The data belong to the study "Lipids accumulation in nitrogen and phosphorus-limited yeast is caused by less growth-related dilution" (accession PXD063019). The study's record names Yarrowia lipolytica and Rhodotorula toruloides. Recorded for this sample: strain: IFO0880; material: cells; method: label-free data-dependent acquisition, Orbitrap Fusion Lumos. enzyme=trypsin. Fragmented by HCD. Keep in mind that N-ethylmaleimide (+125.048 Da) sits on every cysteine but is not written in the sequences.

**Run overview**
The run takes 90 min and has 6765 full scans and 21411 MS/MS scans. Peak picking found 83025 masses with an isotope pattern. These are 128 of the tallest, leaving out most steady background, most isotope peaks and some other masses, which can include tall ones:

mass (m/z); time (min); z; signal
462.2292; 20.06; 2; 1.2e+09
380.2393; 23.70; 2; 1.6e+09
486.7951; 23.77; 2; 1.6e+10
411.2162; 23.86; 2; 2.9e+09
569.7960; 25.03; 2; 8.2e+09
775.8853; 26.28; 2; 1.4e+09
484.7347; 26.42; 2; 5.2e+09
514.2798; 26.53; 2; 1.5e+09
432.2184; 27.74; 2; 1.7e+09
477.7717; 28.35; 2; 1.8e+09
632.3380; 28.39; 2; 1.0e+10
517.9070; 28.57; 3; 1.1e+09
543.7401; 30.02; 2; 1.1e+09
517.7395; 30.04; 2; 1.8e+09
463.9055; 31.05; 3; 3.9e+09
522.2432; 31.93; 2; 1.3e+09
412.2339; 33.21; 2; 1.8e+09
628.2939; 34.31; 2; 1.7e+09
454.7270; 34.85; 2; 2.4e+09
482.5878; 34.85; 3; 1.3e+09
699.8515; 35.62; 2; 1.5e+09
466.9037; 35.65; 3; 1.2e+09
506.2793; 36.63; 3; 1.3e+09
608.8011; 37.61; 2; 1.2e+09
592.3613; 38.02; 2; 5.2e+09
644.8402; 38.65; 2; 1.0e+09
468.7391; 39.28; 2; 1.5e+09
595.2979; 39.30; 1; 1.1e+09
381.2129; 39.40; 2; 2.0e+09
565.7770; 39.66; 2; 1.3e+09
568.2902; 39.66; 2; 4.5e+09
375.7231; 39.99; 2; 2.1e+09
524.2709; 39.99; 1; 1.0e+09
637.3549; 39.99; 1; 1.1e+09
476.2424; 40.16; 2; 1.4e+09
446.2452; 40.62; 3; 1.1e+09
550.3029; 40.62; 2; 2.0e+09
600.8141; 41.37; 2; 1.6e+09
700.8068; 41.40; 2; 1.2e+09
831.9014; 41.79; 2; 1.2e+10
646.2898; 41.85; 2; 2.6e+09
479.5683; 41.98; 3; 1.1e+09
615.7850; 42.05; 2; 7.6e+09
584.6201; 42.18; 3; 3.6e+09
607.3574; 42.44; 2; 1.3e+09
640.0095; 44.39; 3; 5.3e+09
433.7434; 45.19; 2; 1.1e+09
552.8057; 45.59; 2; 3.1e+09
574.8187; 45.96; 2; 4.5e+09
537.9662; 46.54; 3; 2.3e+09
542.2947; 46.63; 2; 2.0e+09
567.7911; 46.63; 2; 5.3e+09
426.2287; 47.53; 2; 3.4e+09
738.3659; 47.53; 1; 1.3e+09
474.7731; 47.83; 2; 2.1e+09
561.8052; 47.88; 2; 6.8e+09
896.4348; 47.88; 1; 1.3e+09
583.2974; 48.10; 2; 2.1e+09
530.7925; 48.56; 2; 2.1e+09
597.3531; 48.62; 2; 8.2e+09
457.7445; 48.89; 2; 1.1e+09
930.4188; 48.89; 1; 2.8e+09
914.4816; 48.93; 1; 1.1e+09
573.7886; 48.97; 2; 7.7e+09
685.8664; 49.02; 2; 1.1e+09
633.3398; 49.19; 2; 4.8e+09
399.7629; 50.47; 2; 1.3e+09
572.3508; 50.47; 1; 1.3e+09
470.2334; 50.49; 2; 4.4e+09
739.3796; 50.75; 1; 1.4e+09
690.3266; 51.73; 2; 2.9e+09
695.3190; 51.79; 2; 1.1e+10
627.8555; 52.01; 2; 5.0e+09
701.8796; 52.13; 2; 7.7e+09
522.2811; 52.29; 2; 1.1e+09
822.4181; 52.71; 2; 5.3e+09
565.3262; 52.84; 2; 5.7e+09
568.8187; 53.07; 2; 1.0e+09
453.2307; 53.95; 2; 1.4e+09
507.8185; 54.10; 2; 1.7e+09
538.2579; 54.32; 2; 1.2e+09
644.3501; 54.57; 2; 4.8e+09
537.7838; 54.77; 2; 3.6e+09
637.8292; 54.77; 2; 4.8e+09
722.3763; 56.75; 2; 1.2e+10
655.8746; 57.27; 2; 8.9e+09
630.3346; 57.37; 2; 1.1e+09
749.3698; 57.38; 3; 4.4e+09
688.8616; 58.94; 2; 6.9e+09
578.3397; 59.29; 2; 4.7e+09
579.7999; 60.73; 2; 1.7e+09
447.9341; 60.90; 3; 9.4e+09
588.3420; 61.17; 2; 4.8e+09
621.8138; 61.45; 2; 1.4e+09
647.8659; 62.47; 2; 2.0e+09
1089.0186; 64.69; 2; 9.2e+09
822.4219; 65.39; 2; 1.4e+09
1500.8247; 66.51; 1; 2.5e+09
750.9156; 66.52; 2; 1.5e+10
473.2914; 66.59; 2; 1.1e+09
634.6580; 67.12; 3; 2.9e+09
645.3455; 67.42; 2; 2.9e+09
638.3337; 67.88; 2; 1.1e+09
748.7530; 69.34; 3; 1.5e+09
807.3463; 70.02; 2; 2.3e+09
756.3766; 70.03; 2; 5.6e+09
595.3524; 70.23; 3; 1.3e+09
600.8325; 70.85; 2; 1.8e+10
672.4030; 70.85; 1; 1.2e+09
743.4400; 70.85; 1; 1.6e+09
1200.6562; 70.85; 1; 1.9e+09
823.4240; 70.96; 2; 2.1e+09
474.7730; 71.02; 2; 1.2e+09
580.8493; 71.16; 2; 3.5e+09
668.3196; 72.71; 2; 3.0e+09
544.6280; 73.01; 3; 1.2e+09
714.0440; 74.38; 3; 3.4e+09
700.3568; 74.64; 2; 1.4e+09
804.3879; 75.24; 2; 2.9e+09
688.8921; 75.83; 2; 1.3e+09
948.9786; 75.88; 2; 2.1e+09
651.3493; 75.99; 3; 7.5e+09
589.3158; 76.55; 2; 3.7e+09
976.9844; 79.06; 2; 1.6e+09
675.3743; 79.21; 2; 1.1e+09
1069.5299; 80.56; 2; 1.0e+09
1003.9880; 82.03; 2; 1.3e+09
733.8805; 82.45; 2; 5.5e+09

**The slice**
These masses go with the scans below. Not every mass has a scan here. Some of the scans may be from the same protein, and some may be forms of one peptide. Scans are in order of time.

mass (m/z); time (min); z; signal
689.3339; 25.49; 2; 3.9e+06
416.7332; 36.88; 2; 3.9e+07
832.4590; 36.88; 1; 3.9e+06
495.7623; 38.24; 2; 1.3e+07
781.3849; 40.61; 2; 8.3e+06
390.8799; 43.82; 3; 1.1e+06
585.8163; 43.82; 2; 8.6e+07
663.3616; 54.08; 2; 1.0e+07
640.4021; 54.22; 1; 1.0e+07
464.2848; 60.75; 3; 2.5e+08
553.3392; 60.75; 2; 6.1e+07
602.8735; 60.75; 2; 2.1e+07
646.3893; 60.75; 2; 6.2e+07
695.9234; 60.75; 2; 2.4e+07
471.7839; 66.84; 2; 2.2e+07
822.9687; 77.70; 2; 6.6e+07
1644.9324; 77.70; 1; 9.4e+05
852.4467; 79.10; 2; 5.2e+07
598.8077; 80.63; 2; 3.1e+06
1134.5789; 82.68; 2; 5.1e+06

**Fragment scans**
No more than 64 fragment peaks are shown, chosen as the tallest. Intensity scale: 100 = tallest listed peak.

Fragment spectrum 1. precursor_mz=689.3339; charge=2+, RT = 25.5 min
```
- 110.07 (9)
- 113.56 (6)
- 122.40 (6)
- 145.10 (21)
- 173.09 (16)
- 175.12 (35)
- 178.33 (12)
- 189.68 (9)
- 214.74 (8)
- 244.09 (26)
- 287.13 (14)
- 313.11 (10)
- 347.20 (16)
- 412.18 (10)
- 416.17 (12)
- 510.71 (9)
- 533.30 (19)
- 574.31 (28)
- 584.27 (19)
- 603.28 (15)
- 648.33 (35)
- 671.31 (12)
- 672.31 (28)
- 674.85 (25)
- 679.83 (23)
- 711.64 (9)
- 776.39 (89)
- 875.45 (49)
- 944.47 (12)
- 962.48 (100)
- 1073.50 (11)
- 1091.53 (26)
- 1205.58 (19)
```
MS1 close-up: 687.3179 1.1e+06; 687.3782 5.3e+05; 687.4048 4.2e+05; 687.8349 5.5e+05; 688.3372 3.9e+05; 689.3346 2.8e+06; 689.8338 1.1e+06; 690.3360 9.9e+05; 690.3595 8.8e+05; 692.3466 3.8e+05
Explained peaks:
a2: 145.10
b2: 173.09
y1: 175.12
NE internal: 244.09
b3: 287.13
y3: 347.20
b4: 416.17
y5: 533.30
b6-H2O: 584.27
y11^2+: 603.28
y6: 648.33
y7: 776.39
y8: 875.45
y9-H2O: 944.47
y9: 962.48
y10: 1091.53
y11: 1205.58
Leading candidate: TANESVQDSVTAR 99%
From: Autophagy-related protein 14 (AAT19DRAFT_9008, A0A2T0AJ04)

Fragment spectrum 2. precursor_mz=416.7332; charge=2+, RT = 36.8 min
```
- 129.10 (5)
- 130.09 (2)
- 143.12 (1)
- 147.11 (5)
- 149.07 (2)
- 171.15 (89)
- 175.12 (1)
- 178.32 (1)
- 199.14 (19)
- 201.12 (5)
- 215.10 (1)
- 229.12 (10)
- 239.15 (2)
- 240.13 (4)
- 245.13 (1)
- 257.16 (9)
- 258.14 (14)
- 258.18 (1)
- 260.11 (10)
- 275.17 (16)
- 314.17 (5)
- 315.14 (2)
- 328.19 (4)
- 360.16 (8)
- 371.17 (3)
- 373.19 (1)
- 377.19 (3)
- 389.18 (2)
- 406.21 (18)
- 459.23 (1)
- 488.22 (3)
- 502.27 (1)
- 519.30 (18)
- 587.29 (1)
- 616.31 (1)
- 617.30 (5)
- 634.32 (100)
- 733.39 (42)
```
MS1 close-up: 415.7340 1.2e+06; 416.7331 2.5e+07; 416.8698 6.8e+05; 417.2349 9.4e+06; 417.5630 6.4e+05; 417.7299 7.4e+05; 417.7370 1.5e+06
Explained peaks:
y1-H2O: 129.10
y1-NH3: 130.09
y1: 147.11
a2: 171.15
b2: 199.14
DL-CO internal: 201.12
VD internal: 215.10
DL internal: 229.12
LM internal: 245.13
y2-H2O: 257.16
y2-NH3: 258.14
MQ internal: 260.11
y2: 275.17
b3: 314.17
VDL internal: 328.19
DLM internal: 360.16
LMQ internal: 373.19
y3-NH3: 389.18
y3: 406.21
VDLM internal: 459.23
DLMQ internal: 488.22
y4-NH3: 502.27
y4: 519.30
y5-H2O: 616.31
y5-NH3: 617.30
y5: 634.32
y6: 733.39
Leading candidate: VVDLMQK 99%
From: Transcription factor iws1 (FGENESH: predicted gene_4.159, A0A0K3CD64)

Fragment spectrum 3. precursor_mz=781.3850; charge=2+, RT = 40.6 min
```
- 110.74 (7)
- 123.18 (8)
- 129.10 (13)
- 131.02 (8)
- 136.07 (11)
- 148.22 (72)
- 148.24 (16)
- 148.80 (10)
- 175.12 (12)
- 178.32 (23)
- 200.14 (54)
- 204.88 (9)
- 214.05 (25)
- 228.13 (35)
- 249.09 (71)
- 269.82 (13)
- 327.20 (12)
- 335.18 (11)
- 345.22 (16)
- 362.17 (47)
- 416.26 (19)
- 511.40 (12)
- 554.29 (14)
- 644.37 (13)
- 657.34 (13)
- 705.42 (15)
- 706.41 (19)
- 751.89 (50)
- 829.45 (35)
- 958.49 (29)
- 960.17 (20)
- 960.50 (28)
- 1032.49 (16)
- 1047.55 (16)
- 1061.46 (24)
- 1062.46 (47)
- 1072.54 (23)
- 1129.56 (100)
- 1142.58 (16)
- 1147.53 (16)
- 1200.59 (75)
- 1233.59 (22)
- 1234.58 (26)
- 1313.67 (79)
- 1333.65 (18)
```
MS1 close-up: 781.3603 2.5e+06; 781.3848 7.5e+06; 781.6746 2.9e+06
Explained peaks:
y1: 175.12
QV-CO internal: 200.14
QV internal: 228.13
b2: 249.09
y3: 345.22
b3: 362.17
y4: 416.26
y6: 644.37
y13^2+: 657.34
y8: 829.45
y9: 958.49
y10: 1072.54
y11: 1129.56
y12: 1200.59
y13: 1313.67
Leading candidate: TM(ox)LAGNEGQVEAGLR 99%
From: RHTO0S03e05864g1_1 (RHTO0S_03e05864g, A0A061AM36)

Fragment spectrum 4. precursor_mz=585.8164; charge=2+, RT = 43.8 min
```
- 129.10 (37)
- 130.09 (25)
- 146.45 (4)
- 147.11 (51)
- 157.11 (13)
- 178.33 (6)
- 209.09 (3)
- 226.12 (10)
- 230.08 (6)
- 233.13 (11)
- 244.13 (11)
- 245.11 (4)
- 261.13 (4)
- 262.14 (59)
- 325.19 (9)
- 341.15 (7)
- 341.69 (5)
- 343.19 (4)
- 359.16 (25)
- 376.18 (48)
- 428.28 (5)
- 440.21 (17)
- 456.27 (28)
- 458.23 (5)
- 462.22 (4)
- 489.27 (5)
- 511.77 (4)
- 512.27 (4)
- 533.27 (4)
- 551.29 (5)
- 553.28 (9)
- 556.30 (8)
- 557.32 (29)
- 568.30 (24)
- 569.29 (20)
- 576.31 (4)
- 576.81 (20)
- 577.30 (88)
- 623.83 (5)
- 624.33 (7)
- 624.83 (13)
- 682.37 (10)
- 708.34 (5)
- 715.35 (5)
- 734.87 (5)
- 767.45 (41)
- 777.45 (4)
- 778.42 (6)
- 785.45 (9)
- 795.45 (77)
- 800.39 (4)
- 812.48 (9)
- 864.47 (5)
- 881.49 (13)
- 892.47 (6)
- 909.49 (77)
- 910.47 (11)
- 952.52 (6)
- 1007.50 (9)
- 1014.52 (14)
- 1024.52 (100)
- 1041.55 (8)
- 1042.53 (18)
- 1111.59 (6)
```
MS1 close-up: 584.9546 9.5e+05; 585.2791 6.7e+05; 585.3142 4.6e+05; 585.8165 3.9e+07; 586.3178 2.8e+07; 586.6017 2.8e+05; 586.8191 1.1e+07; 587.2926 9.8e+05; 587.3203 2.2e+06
Explained peaks:
y1-H2O: 129.10
y1-NH3: 130.09
y1: 147.11
ND internal: 230.08
y2-H2O: 244.13
y2-NH3: 245.11
y2: 262.14
PLN internal: 325.19
b5^2+: 341.69
b2: 343.19
y3-NH3: 359.16
y3: 376.18
a3: 428.28
PLND internal: 440.21
b3: 456.27
y4: 489.27
y5-NH3: 569.29
precursor-H2O^2+: 576.81
precursor-NH3^2+: 577.30
b5: 682.37
y6: 715.35
a6: 767.45
b6-H2O: 777.45
b6-NH3: 778.42
b6: 795.45
a7: 881.49
b7-NH3: 892.47
b7: 909.49
b8-NH3: 1007.50
y8: 1014.52
b8: 1024.52
Leading candidate: RWLEPLNDK 99%
From: Transcription factor iws1 (FGENESH: predicted gene_4.159, A0A0K3CD64)

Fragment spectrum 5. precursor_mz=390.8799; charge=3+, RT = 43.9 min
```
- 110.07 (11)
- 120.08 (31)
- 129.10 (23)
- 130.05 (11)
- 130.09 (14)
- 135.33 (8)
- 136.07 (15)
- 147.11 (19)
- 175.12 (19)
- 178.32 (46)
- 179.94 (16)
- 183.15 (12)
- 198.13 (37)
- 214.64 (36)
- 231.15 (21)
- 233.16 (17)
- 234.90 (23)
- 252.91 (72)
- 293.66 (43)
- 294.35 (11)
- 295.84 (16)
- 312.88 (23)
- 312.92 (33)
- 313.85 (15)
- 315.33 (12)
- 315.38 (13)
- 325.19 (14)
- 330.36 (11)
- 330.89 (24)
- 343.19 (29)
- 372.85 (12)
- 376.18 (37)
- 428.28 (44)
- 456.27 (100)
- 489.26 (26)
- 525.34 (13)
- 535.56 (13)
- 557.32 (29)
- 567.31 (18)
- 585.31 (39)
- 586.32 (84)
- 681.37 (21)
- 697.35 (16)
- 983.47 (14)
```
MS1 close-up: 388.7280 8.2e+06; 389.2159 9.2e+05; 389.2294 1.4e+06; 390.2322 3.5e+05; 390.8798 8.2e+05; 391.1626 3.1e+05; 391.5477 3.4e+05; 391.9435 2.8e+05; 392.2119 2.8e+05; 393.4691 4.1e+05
Same neutral mass as scan 4, in a different charge state and at about the same time. Shared peaks include scan 4's b2, b3, y1, y3 and y4.
Explained peaks:
y1-H2O: 129.10
y1-NH3: 130.09
y1: 147.11
y5^2+: 293.66
PLN internal: 325.19
b2: 343.19
y3: 376.18
a3: 428.28
b3: 456.27
y4: 489.26
a4: 557.32
b4-H2O: 567.31
b4: 585.31
y5: 586.32
y6-H2O: 697.35
Leading candidate: RWLEPLNDK 99%
From: Transcription factor iws1 (FGENESH: predicted gene_4.159, A0A0K3CD64)

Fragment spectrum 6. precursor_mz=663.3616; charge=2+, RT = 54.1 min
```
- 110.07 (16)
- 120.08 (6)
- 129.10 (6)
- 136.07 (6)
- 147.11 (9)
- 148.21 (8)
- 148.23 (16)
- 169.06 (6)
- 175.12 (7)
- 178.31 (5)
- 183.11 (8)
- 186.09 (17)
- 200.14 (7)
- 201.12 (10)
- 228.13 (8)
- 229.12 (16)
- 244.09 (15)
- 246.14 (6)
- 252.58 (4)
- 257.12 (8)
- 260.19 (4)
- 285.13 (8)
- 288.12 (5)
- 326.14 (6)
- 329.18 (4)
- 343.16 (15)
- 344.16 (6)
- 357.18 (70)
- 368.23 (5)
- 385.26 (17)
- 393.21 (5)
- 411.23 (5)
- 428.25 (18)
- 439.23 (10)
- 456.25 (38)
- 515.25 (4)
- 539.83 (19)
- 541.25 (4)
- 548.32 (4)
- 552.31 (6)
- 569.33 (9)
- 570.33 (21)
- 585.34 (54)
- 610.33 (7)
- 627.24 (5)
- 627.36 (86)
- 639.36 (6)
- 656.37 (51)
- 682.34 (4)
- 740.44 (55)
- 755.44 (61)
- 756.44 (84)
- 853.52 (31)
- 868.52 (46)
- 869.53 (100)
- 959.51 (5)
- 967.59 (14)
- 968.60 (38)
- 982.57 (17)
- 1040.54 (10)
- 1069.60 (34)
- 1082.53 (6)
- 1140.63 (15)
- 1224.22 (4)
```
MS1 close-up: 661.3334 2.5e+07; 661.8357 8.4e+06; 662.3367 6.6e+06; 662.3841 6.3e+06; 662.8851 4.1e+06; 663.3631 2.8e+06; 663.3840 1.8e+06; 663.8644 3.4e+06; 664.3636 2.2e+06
Explained peaks:
b2-NH3: 169.06
y1: 175.12
b2: 186.09
LGG internal: 228.13
b3: 257.12
ASE internal: 288.12
b4-H2O: 326.14
b4: 344.16
y3-NH3: 368.23
y3: 385.26
y5: 570.33
y6-NH3: 610.33
y6: 627.36
b7-NH3: 682.34
y7: 740.44
y8: 853.52
y9: 982.57
y10: 1069.60
y11: 1140.63
Leading candidate: ANASELLGGQPLR 99%
From: Phosphatidylserine decarboxylase proenzyme 1, mitochondrial (PSD1, A0A061BR56)

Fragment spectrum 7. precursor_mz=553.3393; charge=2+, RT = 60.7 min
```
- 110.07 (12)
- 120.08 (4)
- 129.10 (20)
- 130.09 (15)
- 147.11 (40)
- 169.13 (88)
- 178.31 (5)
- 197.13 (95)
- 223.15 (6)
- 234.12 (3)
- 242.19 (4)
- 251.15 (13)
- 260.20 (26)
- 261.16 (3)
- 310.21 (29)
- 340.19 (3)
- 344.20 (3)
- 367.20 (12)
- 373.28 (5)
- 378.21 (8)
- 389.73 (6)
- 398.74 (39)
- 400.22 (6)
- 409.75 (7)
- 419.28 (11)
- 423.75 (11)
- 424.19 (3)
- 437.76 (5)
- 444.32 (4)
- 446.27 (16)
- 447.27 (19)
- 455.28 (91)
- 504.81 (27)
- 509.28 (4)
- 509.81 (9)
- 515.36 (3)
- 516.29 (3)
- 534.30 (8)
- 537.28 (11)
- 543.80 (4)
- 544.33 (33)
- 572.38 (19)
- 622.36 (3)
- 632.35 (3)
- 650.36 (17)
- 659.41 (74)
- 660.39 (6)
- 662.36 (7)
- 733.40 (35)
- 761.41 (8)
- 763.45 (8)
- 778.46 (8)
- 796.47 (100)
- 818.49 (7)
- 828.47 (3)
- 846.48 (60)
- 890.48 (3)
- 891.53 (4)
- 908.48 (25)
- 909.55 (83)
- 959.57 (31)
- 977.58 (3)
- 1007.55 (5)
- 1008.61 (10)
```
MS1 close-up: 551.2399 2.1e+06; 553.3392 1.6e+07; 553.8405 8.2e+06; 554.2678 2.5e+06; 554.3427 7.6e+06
Explained peaks:
immonium H: 110.07
y1-H2O: 129.10
y1-NH3: 130.09
y1: 147.11
a2: 169.13
b2: 197.13
LH-CO internal: 223.15
y2-H2O: 242.19
LH internal: 251.15
y2: 260.20
b3: 310.21
b8^2+: 367.20
y3: 373.28
y8-H2O^2+: 389.73
y8^2+: 398.74
a4: 419.28
b9^2+: 423.75
y4: 444.32
y9-H2O^2+: 446.27
b4: 447.27
y9^2+: 455.28
y10^2+: 504.81
y5: 515.36
b5-H2O: 516.29
b5: 534.30
precursor-H2O^2+: 544.33
y6: 572.38
y7: 659.41
b7: 662.36
b8: 733.40
y8-H2O: 778.46
y8: 796.47
a9: 818.49
b9-H2O: 828.47
b9: 846.48
y9: 909.55
b10: 959.57
y10: 1008.61
Leading candidate: PVLHSGAALLK 99%
From: RHTO0S16e00210g1_1 (RHTO0S_16e00210g, A0A061BJF0)

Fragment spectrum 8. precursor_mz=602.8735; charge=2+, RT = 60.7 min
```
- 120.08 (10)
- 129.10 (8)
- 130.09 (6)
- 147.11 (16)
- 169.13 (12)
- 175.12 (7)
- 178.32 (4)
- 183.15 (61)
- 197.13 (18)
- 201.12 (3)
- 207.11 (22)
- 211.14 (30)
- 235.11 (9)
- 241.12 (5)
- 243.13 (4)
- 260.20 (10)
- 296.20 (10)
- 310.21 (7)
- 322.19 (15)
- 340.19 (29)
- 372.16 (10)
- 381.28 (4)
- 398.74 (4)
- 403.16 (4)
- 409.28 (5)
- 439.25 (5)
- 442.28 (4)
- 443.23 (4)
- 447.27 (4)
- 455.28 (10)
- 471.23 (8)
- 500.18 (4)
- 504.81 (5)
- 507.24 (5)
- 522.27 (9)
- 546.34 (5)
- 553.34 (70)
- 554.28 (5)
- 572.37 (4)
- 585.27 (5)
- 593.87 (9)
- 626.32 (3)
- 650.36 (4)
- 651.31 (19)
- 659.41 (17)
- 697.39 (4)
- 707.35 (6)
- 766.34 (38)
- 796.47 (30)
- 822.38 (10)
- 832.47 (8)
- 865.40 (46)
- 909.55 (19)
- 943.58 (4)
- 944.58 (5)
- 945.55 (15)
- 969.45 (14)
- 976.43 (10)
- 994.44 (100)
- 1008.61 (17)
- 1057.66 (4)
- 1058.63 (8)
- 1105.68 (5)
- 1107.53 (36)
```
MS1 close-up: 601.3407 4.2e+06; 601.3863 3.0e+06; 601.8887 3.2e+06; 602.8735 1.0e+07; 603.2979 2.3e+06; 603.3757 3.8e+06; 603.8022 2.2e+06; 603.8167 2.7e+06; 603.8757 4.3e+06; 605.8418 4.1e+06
Compared with scan 7, the neutral mass is about 99.07 Da heavier. The two peak together, so the shorter may have broken off the longer in the ion source. Recurring here: that scan's y6, y7, y8, y8^2+, y9, y9^2+, y10 and y10^2+. Moved by the same mass: that scan's b2 to 296.20 (b3 here), b3 to 409.28 (b4 here), b4 to 546.34 (b5 here), b8 to 832.47 (b9 here), b9 to 945.55 (b10 here).
Explained peaks:
y1-H2O: 129.10
y1-NH3: 130.09
y1: 147.11
a2: 169.13
b2: 197.13
y2: 260.20
b3: 296.20
PVL internal: 310.21
a4: 381.28
y8^2+: 398.74
b4: 409.28
PVLH internal: 447.27
y9^2+: 455.28
y10^2+: 504.81
b5: 546.34
y11^2+: 553.34
y6: 572.37
precursor-H2O^2+: 593.87
y7: 659.41
y8: 796.47
b9: 832.47
y9: 909.55
b10: 945.55
y10: 1008.61
b11: 1058.63
y11: 1105.68
Leading candidate: VPVLHSGAALLK 99%
From: RHTO0S16e00210g1_1 (RHTO0S_16e00210g, A0A061BJF0)

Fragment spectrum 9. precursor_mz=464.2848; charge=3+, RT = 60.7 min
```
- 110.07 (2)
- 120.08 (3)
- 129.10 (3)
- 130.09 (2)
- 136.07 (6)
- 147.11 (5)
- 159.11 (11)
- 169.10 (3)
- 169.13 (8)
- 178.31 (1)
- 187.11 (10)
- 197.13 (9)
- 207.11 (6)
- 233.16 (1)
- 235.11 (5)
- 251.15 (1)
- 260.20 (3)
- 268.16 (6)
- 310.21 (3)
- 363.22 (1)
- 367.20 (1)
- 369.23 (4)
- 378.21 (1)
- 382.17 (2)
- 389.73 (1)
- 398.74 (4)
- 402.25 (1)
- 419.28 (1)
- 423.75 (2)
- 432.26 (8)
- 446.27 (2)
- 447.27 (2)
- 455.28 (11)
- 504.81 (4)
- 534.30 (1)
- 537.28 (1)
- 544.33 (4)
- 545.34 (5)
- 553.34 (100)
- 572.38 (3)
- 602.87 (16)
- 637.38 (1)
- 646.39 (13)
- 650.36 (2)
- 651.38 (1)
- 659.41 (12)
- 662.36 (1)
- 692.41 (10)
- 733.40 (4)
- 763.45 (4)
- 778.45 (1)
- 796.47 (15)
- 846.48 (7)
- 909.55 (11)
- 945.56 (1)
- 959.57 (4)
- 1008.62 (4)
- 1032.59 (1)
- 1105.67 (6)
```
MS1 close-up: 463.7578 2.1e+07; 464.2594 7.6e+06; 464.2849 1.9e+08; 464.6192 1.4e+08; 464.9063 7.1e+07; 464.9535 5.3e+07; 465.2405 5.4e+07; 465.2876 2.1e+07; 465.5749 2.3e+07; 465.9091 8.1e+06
Compared with scan 8, this peptide measures about 186.10 Da heavier. The two peak together, so the shorter may have broken off the longer in the ion source. The peaks in common include scan 8's y8, y8^2+, y9, y9^2+, y10, y10^2+, y11 and y11^2+.
Explained peaks:
immonium H: 110.07
y1-H2O: 129.10
y1-NH3: 130.09
y1: 147.11
a2: 159.11
b2-H2O: 169.10
VP-CO internal: 169.13
b2: 187.11
VP internal: 197.13
LH internal: 251.15
y2: 260.20
b3-H2O: 268.16
PVL internal: 310.21
y11^3+: 369.23
y8-H2O^2+: 389.73
y8^2+: 398.74
y12^3+: 402.25
y9-H2O^2+: 446.27
PVLH internal: 447.27
y9^2+: 455.28
y10^2+: 504.81
PVLHS internal: 534.30
y11-H2O^2+: 544.33
y11^2+: 553.34
y6: 572.38
y12^2+: 602.87
y13-H2O^2+: 637.38
y13^2+: 646.39
y7: 659.41
y8-H2O: 778.45
y8: 796.47
y9: 909.55
y10: 1008.62
y11: 1105.67
Leading candidate: VSVPVLHSGAALLK 99%
From: RHTO0S16e00210g1_1 (RHTO0S_16e00210g, A0A061BJF0)

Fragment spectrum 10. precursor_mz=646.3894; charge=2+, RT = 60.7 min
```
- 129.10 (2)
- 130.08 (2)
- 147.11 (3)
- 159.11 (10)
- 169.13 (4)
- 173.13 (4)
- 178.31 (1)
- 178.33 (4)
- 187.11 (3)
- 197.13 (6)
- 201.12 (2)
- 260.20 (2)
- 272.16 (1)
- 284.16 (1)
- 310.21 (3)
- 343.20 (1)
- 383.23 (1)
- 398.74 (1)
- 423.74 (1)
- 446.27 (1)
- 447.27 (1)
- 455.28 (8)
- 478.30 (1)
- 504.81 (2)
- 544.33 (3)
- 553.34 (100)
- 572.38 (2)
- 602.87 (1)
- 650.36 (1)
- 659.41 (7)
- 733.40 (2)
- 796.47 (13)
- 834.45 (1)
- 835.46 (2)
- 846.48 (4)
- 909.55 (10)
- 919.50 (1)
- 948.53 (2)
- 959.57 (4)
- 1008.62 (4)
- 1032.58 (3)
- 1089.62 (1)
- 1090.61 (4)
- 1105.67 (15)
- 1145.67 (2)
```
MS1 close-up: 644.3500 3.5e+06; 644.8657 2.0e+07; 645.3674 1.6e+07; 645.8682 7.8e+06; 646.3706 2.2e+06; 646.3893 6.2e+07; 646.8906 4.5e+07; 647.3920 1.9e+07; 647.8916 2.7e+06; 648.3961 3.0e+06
Compared with scan 8, this peptide measures about 87.03 Da heavier. The two peak together, so the shorter may have broken off the longer in the ion source. Recurring here: that scan's y8, y8^2+, y9, y9^2+, y10, y10^2+, y11 and y11^2+. Shifted by that mass: scan 8's b2 to 284.16 (b3 here), b3 to 383.23 (b4 here), b9 to 919.50 (b10 here), b10 to 1032.58 (b11 here), b11 to 1145.67 (b12 here).
Explained peaks:
y1-H2O: 129.10
y1-NH3: 130.08
y1: 147.11
a2: 159.11
VP-CO internal: 169.13
b2: 187.11
VP internal: 197.13
y2: 260.20
b3: 284.16
PVL internal: 310.21
b4: 383.23
y8^2+: 398.74
y9-H2O^2+: 446.27
PVLH internal: 447.27
y9^2+: 455.28
b5-H2O: 478.30
y10^2+: 504.81
y11-H2O^2+: 544.33
y11^2+: 553.34
y6: 572.38
y12^2+: 602.87
y7: 659.41
y8: 796.47
y9: 909.55
b10: 919.50
y10: 1008.62
b11: 1032.58
y11: 1105.67
b12: 1145.67
Leading candidate: SVPVLHSGAALLK 99%
From: RHTO0S16e00210g1_1 (RHTO0S_16e00210g, A0A061BJF0)

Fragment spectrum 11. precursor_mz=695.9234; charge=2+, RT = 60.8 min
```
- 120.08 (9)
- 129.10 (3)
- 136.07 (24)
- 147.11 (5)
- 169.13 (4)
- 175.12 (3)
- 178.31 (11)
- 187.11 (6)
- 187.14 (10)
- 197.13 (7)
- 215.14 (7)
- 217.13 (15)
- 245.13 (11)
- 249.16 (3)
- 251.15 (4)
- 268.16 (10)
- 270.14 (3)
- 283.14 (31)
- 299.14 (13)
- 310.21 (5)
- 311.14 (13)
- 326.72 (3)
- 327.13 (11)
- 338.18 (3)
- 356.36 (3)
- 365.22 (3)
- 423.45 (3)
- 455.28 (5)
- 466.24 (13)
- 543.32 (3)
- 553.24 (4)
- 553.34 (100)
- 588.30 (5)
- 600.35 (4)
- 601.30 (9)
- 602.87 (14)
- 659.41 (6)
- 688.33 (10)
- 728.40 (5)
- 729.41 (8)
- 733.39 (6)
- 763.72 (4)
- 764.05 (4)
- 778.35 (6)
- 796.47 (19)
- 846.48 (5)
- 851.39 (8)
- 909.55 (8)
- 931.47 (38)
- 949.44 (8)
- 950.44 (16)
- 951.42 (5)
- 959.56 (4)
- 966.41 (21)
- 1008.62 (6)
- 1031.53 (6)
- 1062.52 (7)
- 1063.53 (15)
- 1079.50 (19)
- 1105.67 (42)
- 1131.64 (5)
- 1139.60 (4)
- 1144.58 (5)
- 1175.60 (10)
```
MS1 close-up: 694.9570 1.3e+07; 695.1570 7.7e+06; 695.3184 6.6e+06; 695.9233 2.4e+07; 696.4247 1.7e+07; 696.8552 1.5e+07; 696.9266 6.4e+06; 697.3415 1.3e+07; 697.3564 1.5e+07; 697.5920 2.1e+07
Same neutral mass as scan 9, in a different charge state and at about the same time. Shared peaks include scan 9's y7, y8, y9, y9^2+, y10, y11, y11^2+ and y12^2+.
Explained peaks:
y1-H2O: 129.10
y1: 147.11
b2: 187.11
b3-H2O: 268.16
PVL internal: 310.21
LHS internal: 338.18
b4-H2O: 365.22
y9^2+: 455.28
y11^2+: 553.34
y12^2+: 602.87
y7: 659.41
y8: 796.47
y9: 909.55
y10: 1008.62
y11: 1105.67
b12: 1131.64
Leading candidate: VSVPVLHSGAALLK 99%
From: RHTO0S16e00210g1_1 (RHTO0S_16e00210g, A0A061BJF0)
Another precursor seems to contribute: FYIDYSGPANDK (2+), giving b2 311.14, y7 688.33, y8 851.39, y9 966.41, y10 1079.50

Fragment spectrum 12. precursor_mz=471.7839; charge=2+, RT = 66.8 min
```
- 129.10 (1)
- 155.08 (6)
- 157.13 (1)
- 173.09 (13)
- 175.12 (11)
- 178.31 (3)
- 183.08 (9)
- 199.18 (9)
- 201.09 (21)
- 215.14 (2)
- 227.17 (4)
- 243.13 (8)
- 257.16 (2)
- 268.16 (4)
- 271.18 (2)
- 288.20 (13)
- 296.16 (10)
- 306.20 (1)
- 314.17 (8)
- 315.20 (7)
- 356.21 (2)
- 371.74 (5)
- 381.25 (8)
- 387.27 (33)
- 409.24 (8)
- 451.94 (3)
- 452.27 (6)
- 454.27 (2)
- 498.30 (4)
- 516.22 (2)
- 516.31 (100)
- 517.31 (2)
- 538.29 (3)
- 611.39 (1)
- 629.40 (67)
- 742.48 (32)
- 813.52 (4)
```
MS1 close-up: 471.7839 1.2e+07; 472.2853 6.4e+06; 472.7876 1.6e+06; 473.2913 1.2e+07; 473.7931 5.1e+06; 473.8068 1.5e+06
Explained peaks:
a2: 173.09
y1: 175.12
b2-H2O: 183.08
LL-CO internal: 199.18
b2: 201.09
LE-CO internal: 215.14
LL internal: 227.17
LE internal: 243.13
y2-NH3: 271.18
y2: 288.20
b3-H2O: 296.16
y5-H2O^2+: 306.20
b3: 314.17
y5^2+: 315.20
LLE internal: 356.21
y6^2+: 371.74
y3: 387.27
b4-H2O: 409.24
y4-H2O: 498.30
y4: 516.31
b5-H2O: 538.29
y5-H2O: 611.39
y5: 629.40
y6: 742.48
y7: 813.52
Leading candidate: EALLEVLR 95%
From: RHTO0S16e00210g1_1 (RHTO0S_16e00210g, A0A061BJF0)

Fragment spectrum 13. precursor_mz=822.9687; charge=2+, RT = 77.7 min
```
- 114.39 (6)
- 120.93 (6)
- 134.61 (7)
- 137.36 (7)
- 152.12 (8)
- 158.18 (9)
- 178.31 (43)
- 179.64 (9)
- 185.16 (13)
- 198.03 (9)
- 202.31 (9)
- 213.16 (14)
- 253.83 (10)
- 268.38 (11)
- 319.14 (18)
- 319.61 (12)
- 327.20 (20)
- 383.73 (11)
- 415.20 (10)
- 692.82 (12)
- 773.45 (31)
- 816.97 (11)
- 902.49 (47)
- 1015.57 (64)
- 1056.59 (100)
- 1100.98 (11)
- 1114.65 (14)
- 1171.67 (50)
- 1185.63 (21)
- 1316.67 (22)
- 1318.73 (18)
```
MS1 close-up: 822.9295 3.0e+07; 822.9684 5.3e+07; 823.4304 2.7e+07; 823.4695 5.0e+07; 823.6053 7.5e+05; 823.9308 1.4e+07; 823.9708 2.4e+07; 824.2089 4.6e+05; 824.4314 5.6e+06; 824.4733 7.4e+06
Explained peaks:
a2: 185.16
b2: 213.16
NFG internal: 319.14
b3: 327.20
y8: 773.45
y9: 902.49
y10: 1015.57
y11: 1114.65
y12: 1171.67
y13: 1318.73
Leading candidate: VINFGVIEGGQIASIK 90%
From: Phosphatidylserine decarboxylase proenzyme 1, mitochondrial (PSD1, A0A061BR56)

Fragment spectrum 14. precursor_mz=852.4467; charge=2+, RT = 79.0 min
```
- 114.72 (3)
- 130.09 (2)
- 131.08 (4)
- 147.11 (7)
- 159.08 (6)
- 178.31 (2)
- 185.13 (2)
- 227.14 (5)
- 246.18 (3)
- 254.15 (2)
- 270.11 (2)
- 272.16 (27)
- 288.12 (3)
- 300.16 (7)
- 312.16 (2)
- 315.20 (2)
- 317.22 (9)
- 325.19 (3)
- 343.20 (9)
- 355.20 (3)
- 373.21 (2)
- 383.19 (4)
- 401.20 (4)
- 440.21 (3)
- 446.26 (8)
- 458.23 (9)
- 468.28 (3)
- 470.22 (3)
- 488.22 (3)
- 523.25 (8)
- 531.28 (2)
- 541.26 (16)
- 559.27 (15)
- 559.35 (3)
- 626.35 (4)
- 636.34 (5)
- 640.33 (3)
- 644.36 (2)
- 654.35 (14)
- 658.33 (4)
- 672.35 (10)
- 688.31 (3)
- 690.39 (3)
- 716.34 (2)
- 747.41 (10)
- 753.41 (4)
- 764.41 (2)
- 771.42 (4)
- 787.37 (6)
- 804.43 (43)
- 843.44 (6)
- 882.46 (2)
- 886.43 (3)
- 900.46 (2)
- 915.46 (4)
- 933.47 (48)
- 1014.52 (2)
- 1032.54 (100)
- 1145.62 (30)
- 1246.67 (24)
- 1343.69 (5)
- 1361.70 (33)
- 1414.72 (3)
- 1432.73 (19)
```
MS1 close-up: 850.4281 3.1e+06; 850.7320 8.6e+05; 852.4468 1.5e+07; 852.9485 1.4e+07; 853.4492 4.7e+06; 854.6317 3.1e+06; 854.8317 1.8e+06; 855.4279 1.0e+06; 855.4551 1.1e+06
Explained peaks:
y1-NH3: 130.09
a2: 131.08
y1: 147.11
b2: 159.08
AL internal: 185.13
y2: 246.18
b3-H2O: 254.15
ADT-H2O internal: 270.11
b3: 272.16
ADT internal: 288.12
LAD internal: 300.16
a4: 315.20
y3: 317.22
b4-H2O: 325.19
b4: 343.20
LADT internal: 401.20
b5-H2O: 440.21
y4: 446.26
b5: 458.23
a6: 531.28
b6-H2O: 541.26
b6: 559.27
y5: 559.35
a7: 644.36
b7-H2O: 654.35
b7: 672.35
y6: 690.39
y7: 747.41
b8-H2O: 753.41
y15-H2O^2+: 764.41
b8: 771.42
y8: 804.43
precursor-H2O^2+: 843.44
b9-H2O: 882.46
b9: 900.46
y9-H2O: 915.46
y9: 933.47
b11: 1014.52
y10: 1032.54
y11: 1145.62
y12: 1246.67
y13-H2O: 1343.69
y13: 1361.70
y14-H2O: 1414.72
y14: 1432.73
Leading candidate: SALADTIVEGGMLEAVK 99%
From: Transcription factor iws1 (FGENESH: predicted gene_4.159, A0A0K3CD64)

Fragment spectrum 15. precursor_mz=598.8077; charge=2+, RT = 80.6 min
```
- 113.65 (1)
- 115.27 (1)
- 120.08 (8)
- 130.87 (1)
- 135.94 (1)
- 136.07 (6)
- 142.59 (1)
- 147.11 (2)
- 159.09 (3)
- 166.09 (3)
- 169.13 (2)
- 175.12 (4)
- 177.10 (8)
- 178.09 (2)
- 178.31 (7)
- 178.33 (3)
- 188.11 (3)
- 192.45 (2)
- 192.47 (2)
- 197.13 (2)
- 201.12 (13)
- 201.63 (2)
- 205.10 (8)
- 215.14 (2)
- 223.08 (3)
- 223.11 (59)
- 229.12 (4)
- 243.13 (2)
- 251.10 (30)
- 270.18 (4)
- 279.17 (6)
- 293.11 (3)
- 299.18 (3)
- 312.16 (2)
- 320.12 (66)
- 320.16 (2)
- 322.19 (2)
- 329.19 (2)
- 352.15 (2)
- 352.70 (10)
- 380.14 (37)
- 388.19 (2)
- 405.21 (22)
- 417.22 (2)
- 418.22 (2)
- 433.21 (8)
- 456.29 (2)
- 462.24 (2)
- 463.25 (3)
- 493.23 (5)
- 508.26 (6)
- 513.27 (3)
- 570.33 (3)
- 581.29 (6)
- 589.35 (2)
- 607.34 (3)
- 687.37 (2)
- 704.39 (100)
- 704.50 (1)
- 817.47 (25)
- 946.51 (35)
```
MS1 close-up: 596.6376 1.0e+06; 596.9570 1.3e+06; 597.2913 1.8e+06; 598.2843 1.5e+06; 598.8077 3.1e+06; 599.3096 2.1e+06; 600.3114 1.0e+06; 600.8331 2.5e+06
Explained peaks:
immonium F: 120.08
immonium Y: 136.07
immonium W: 159.09
PV-CO internal: 169.13
y1: 175.12
PV internal: 197.13
EL-CO internal: 215.14
a2: 223.11
EL internal: 243.13
b2: 251.10
YE internal: 293.11
y2: 322.19
a3: 352.15
y5^2+: 352.70
b3: 380.14
b4: 493.23
y3: 508.26
y4: 607.34
y5: 704.39
y6: 817.47
y7: 946.51
Leading candidate: SYELPVWFR 99%
From: Phosphatidylserine decarboxylase proenzyme 1, mitochondrial (PSD1, A0A061BR56)

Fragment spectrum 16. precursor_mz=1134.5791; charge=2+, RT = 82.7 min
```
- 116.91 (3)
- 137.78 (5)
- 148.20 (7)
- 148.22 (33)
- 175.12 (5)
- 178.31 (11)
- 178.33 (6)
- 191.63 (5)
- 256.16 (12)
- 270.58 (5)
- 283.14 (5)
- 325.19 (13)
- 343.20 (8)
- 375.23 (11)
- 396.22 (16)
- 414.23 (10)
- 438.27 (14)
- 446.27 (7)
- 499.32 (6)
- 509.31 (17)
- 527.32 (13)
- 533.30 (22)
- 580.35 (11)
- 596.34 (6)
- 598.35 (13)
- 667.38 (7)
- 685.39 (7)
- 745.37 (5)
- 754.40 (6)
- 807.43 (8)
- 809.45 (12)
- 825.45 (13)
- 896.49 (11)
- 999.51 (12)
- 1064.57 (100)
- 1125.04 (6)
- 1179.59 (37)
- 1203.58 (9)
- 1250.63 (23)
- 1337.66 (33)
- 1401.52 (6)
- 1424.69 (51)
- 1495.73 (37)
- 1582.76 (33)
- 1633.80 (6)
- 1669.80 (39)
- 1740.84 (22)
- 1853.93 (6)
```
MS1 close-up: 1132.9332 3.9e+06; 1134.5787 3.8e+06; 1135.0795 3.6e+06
Explained peaks:
y1: 175.12
b3: 256.16
ALAS internal: 343.20
y3: 375.23
b5-H2O: 396.22
b5: 414.23
y4: 446.27
a6: 499.32
b6-H2O: 509.31
b6: 527.32
y5: 533.30
b7-H2O: 580.35
b7: 598.35
b8-H2O: 667.38
b8: 685.39
b9-H2O: 754.40
y7: 809.45
b10-H2O: 825.45
y8: 896.49
b12-H2O: 999.51
y10: 1064.57
y11: 1179.59
b14: 1203.58
y12: 1250.63
y13: 1337.66
y14: 1424.69
y15: 1495.73
y16: 1582.76
y17: 1669.80
y18: 1740.84
y19: 1853.93
Leading candidate: AALASLASSASSADPASYISASLR picked at isotope +1 95%
From: RHTO0S09e00672g1_1 (RHTO0S_09e00672g, A0A061BB38)

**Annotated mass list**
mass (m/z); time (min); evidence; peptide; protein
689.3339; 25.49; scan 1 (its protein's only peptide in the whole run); TANESVQDSVTAR; Autophagy-related protein 14 (A0A2T0AJ04) (rests on one peptide)
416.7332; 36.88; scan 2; VVDLMQK; Transcription factor iws1 (A0A0K3CD64)
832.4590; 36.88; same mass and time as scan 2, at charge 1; VVDLMQK; Transcription factor iws1 (A0A0K3CD64)
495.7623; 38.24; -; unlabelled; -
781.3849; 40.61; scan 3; TM(ox)LAGNEGQVEAGLR; RHTO0S03e05864g1_1 (A0A061AM36)
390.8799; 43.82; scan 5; RWLEPLNDK; Transcription factor iws1 (A0A0K3CD64)
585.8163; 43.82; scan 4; RWLEPLNDK; Transcription factor iws1 (A0A0K3CD64)
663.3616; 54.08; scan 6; ANASELLGGQPLR; PSD1
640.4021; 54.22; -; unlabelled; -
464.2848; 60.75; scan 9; VSVPVLHSGAALLK; RHTO0S16e00210g1_1 (A0A061BJF0)
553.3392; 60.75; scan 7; PVLHSGAALLK; RHTO0S16e00210g1_1 (A0A061BJF0)
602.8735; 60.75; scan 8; VPVLHSGAALLK; RHTO0S16e00210g1_1 (A0A061BJF0)
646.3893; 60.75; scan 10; SVPVLHSGAALLK; RHTO0S16e00210g1_1 (A0A061BJF0)
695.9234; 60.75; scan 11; VSVPVLHSGAALLK; RHTO0S16e00210g1_1 (A0A061BJF0)
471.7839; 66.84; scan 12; EALLEVLR; RHTO0S16e00210g1_1 (A0A061BJF0)
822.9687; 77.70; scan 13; VINFGVIEGGQIASIK; PSD1
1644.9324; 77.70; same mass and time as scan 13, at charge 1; VINFGVIEGGQIASIK; PSD1
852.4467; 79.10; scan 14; SALADTIVEGGMLEAVK; Transcription factor iws1 (A0A0K3CD64)
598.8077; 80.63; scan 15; SYELPVWFR; PSD1
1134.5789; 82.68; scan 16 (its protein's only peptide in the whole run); AALASLASSASSADPASYISASLR picked at isotope +1; RHTO0S09e00672g1_1 (A0A061BB38) (rests on one peptide)

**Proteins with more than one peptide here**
- Scans 2, 4, 5 and 14: 3 peptides of Transcription factor iws1 (FGENESH: predicted gene_4.159, A0A0K3CD64). These scans cover residues 203-235 of its 666 residues.
- Scans 6, 13 and 15: 3 peptides of Phosphatidylserine decarboxylase proenzyme 1, mitochondrial (PSD1, A0A061BR56). These scans cover residues 209-217, 274-289 and 508-520 of its 565 residues.
- Scans 7, 8, 9, 10, 11 and 12: 5 peptides of RHTO0S16e00210g1_1 (RHTO0S_16e00210g, A0A061BJF0). These scans cover residues 311-324 and 395-402 of its 438 residues.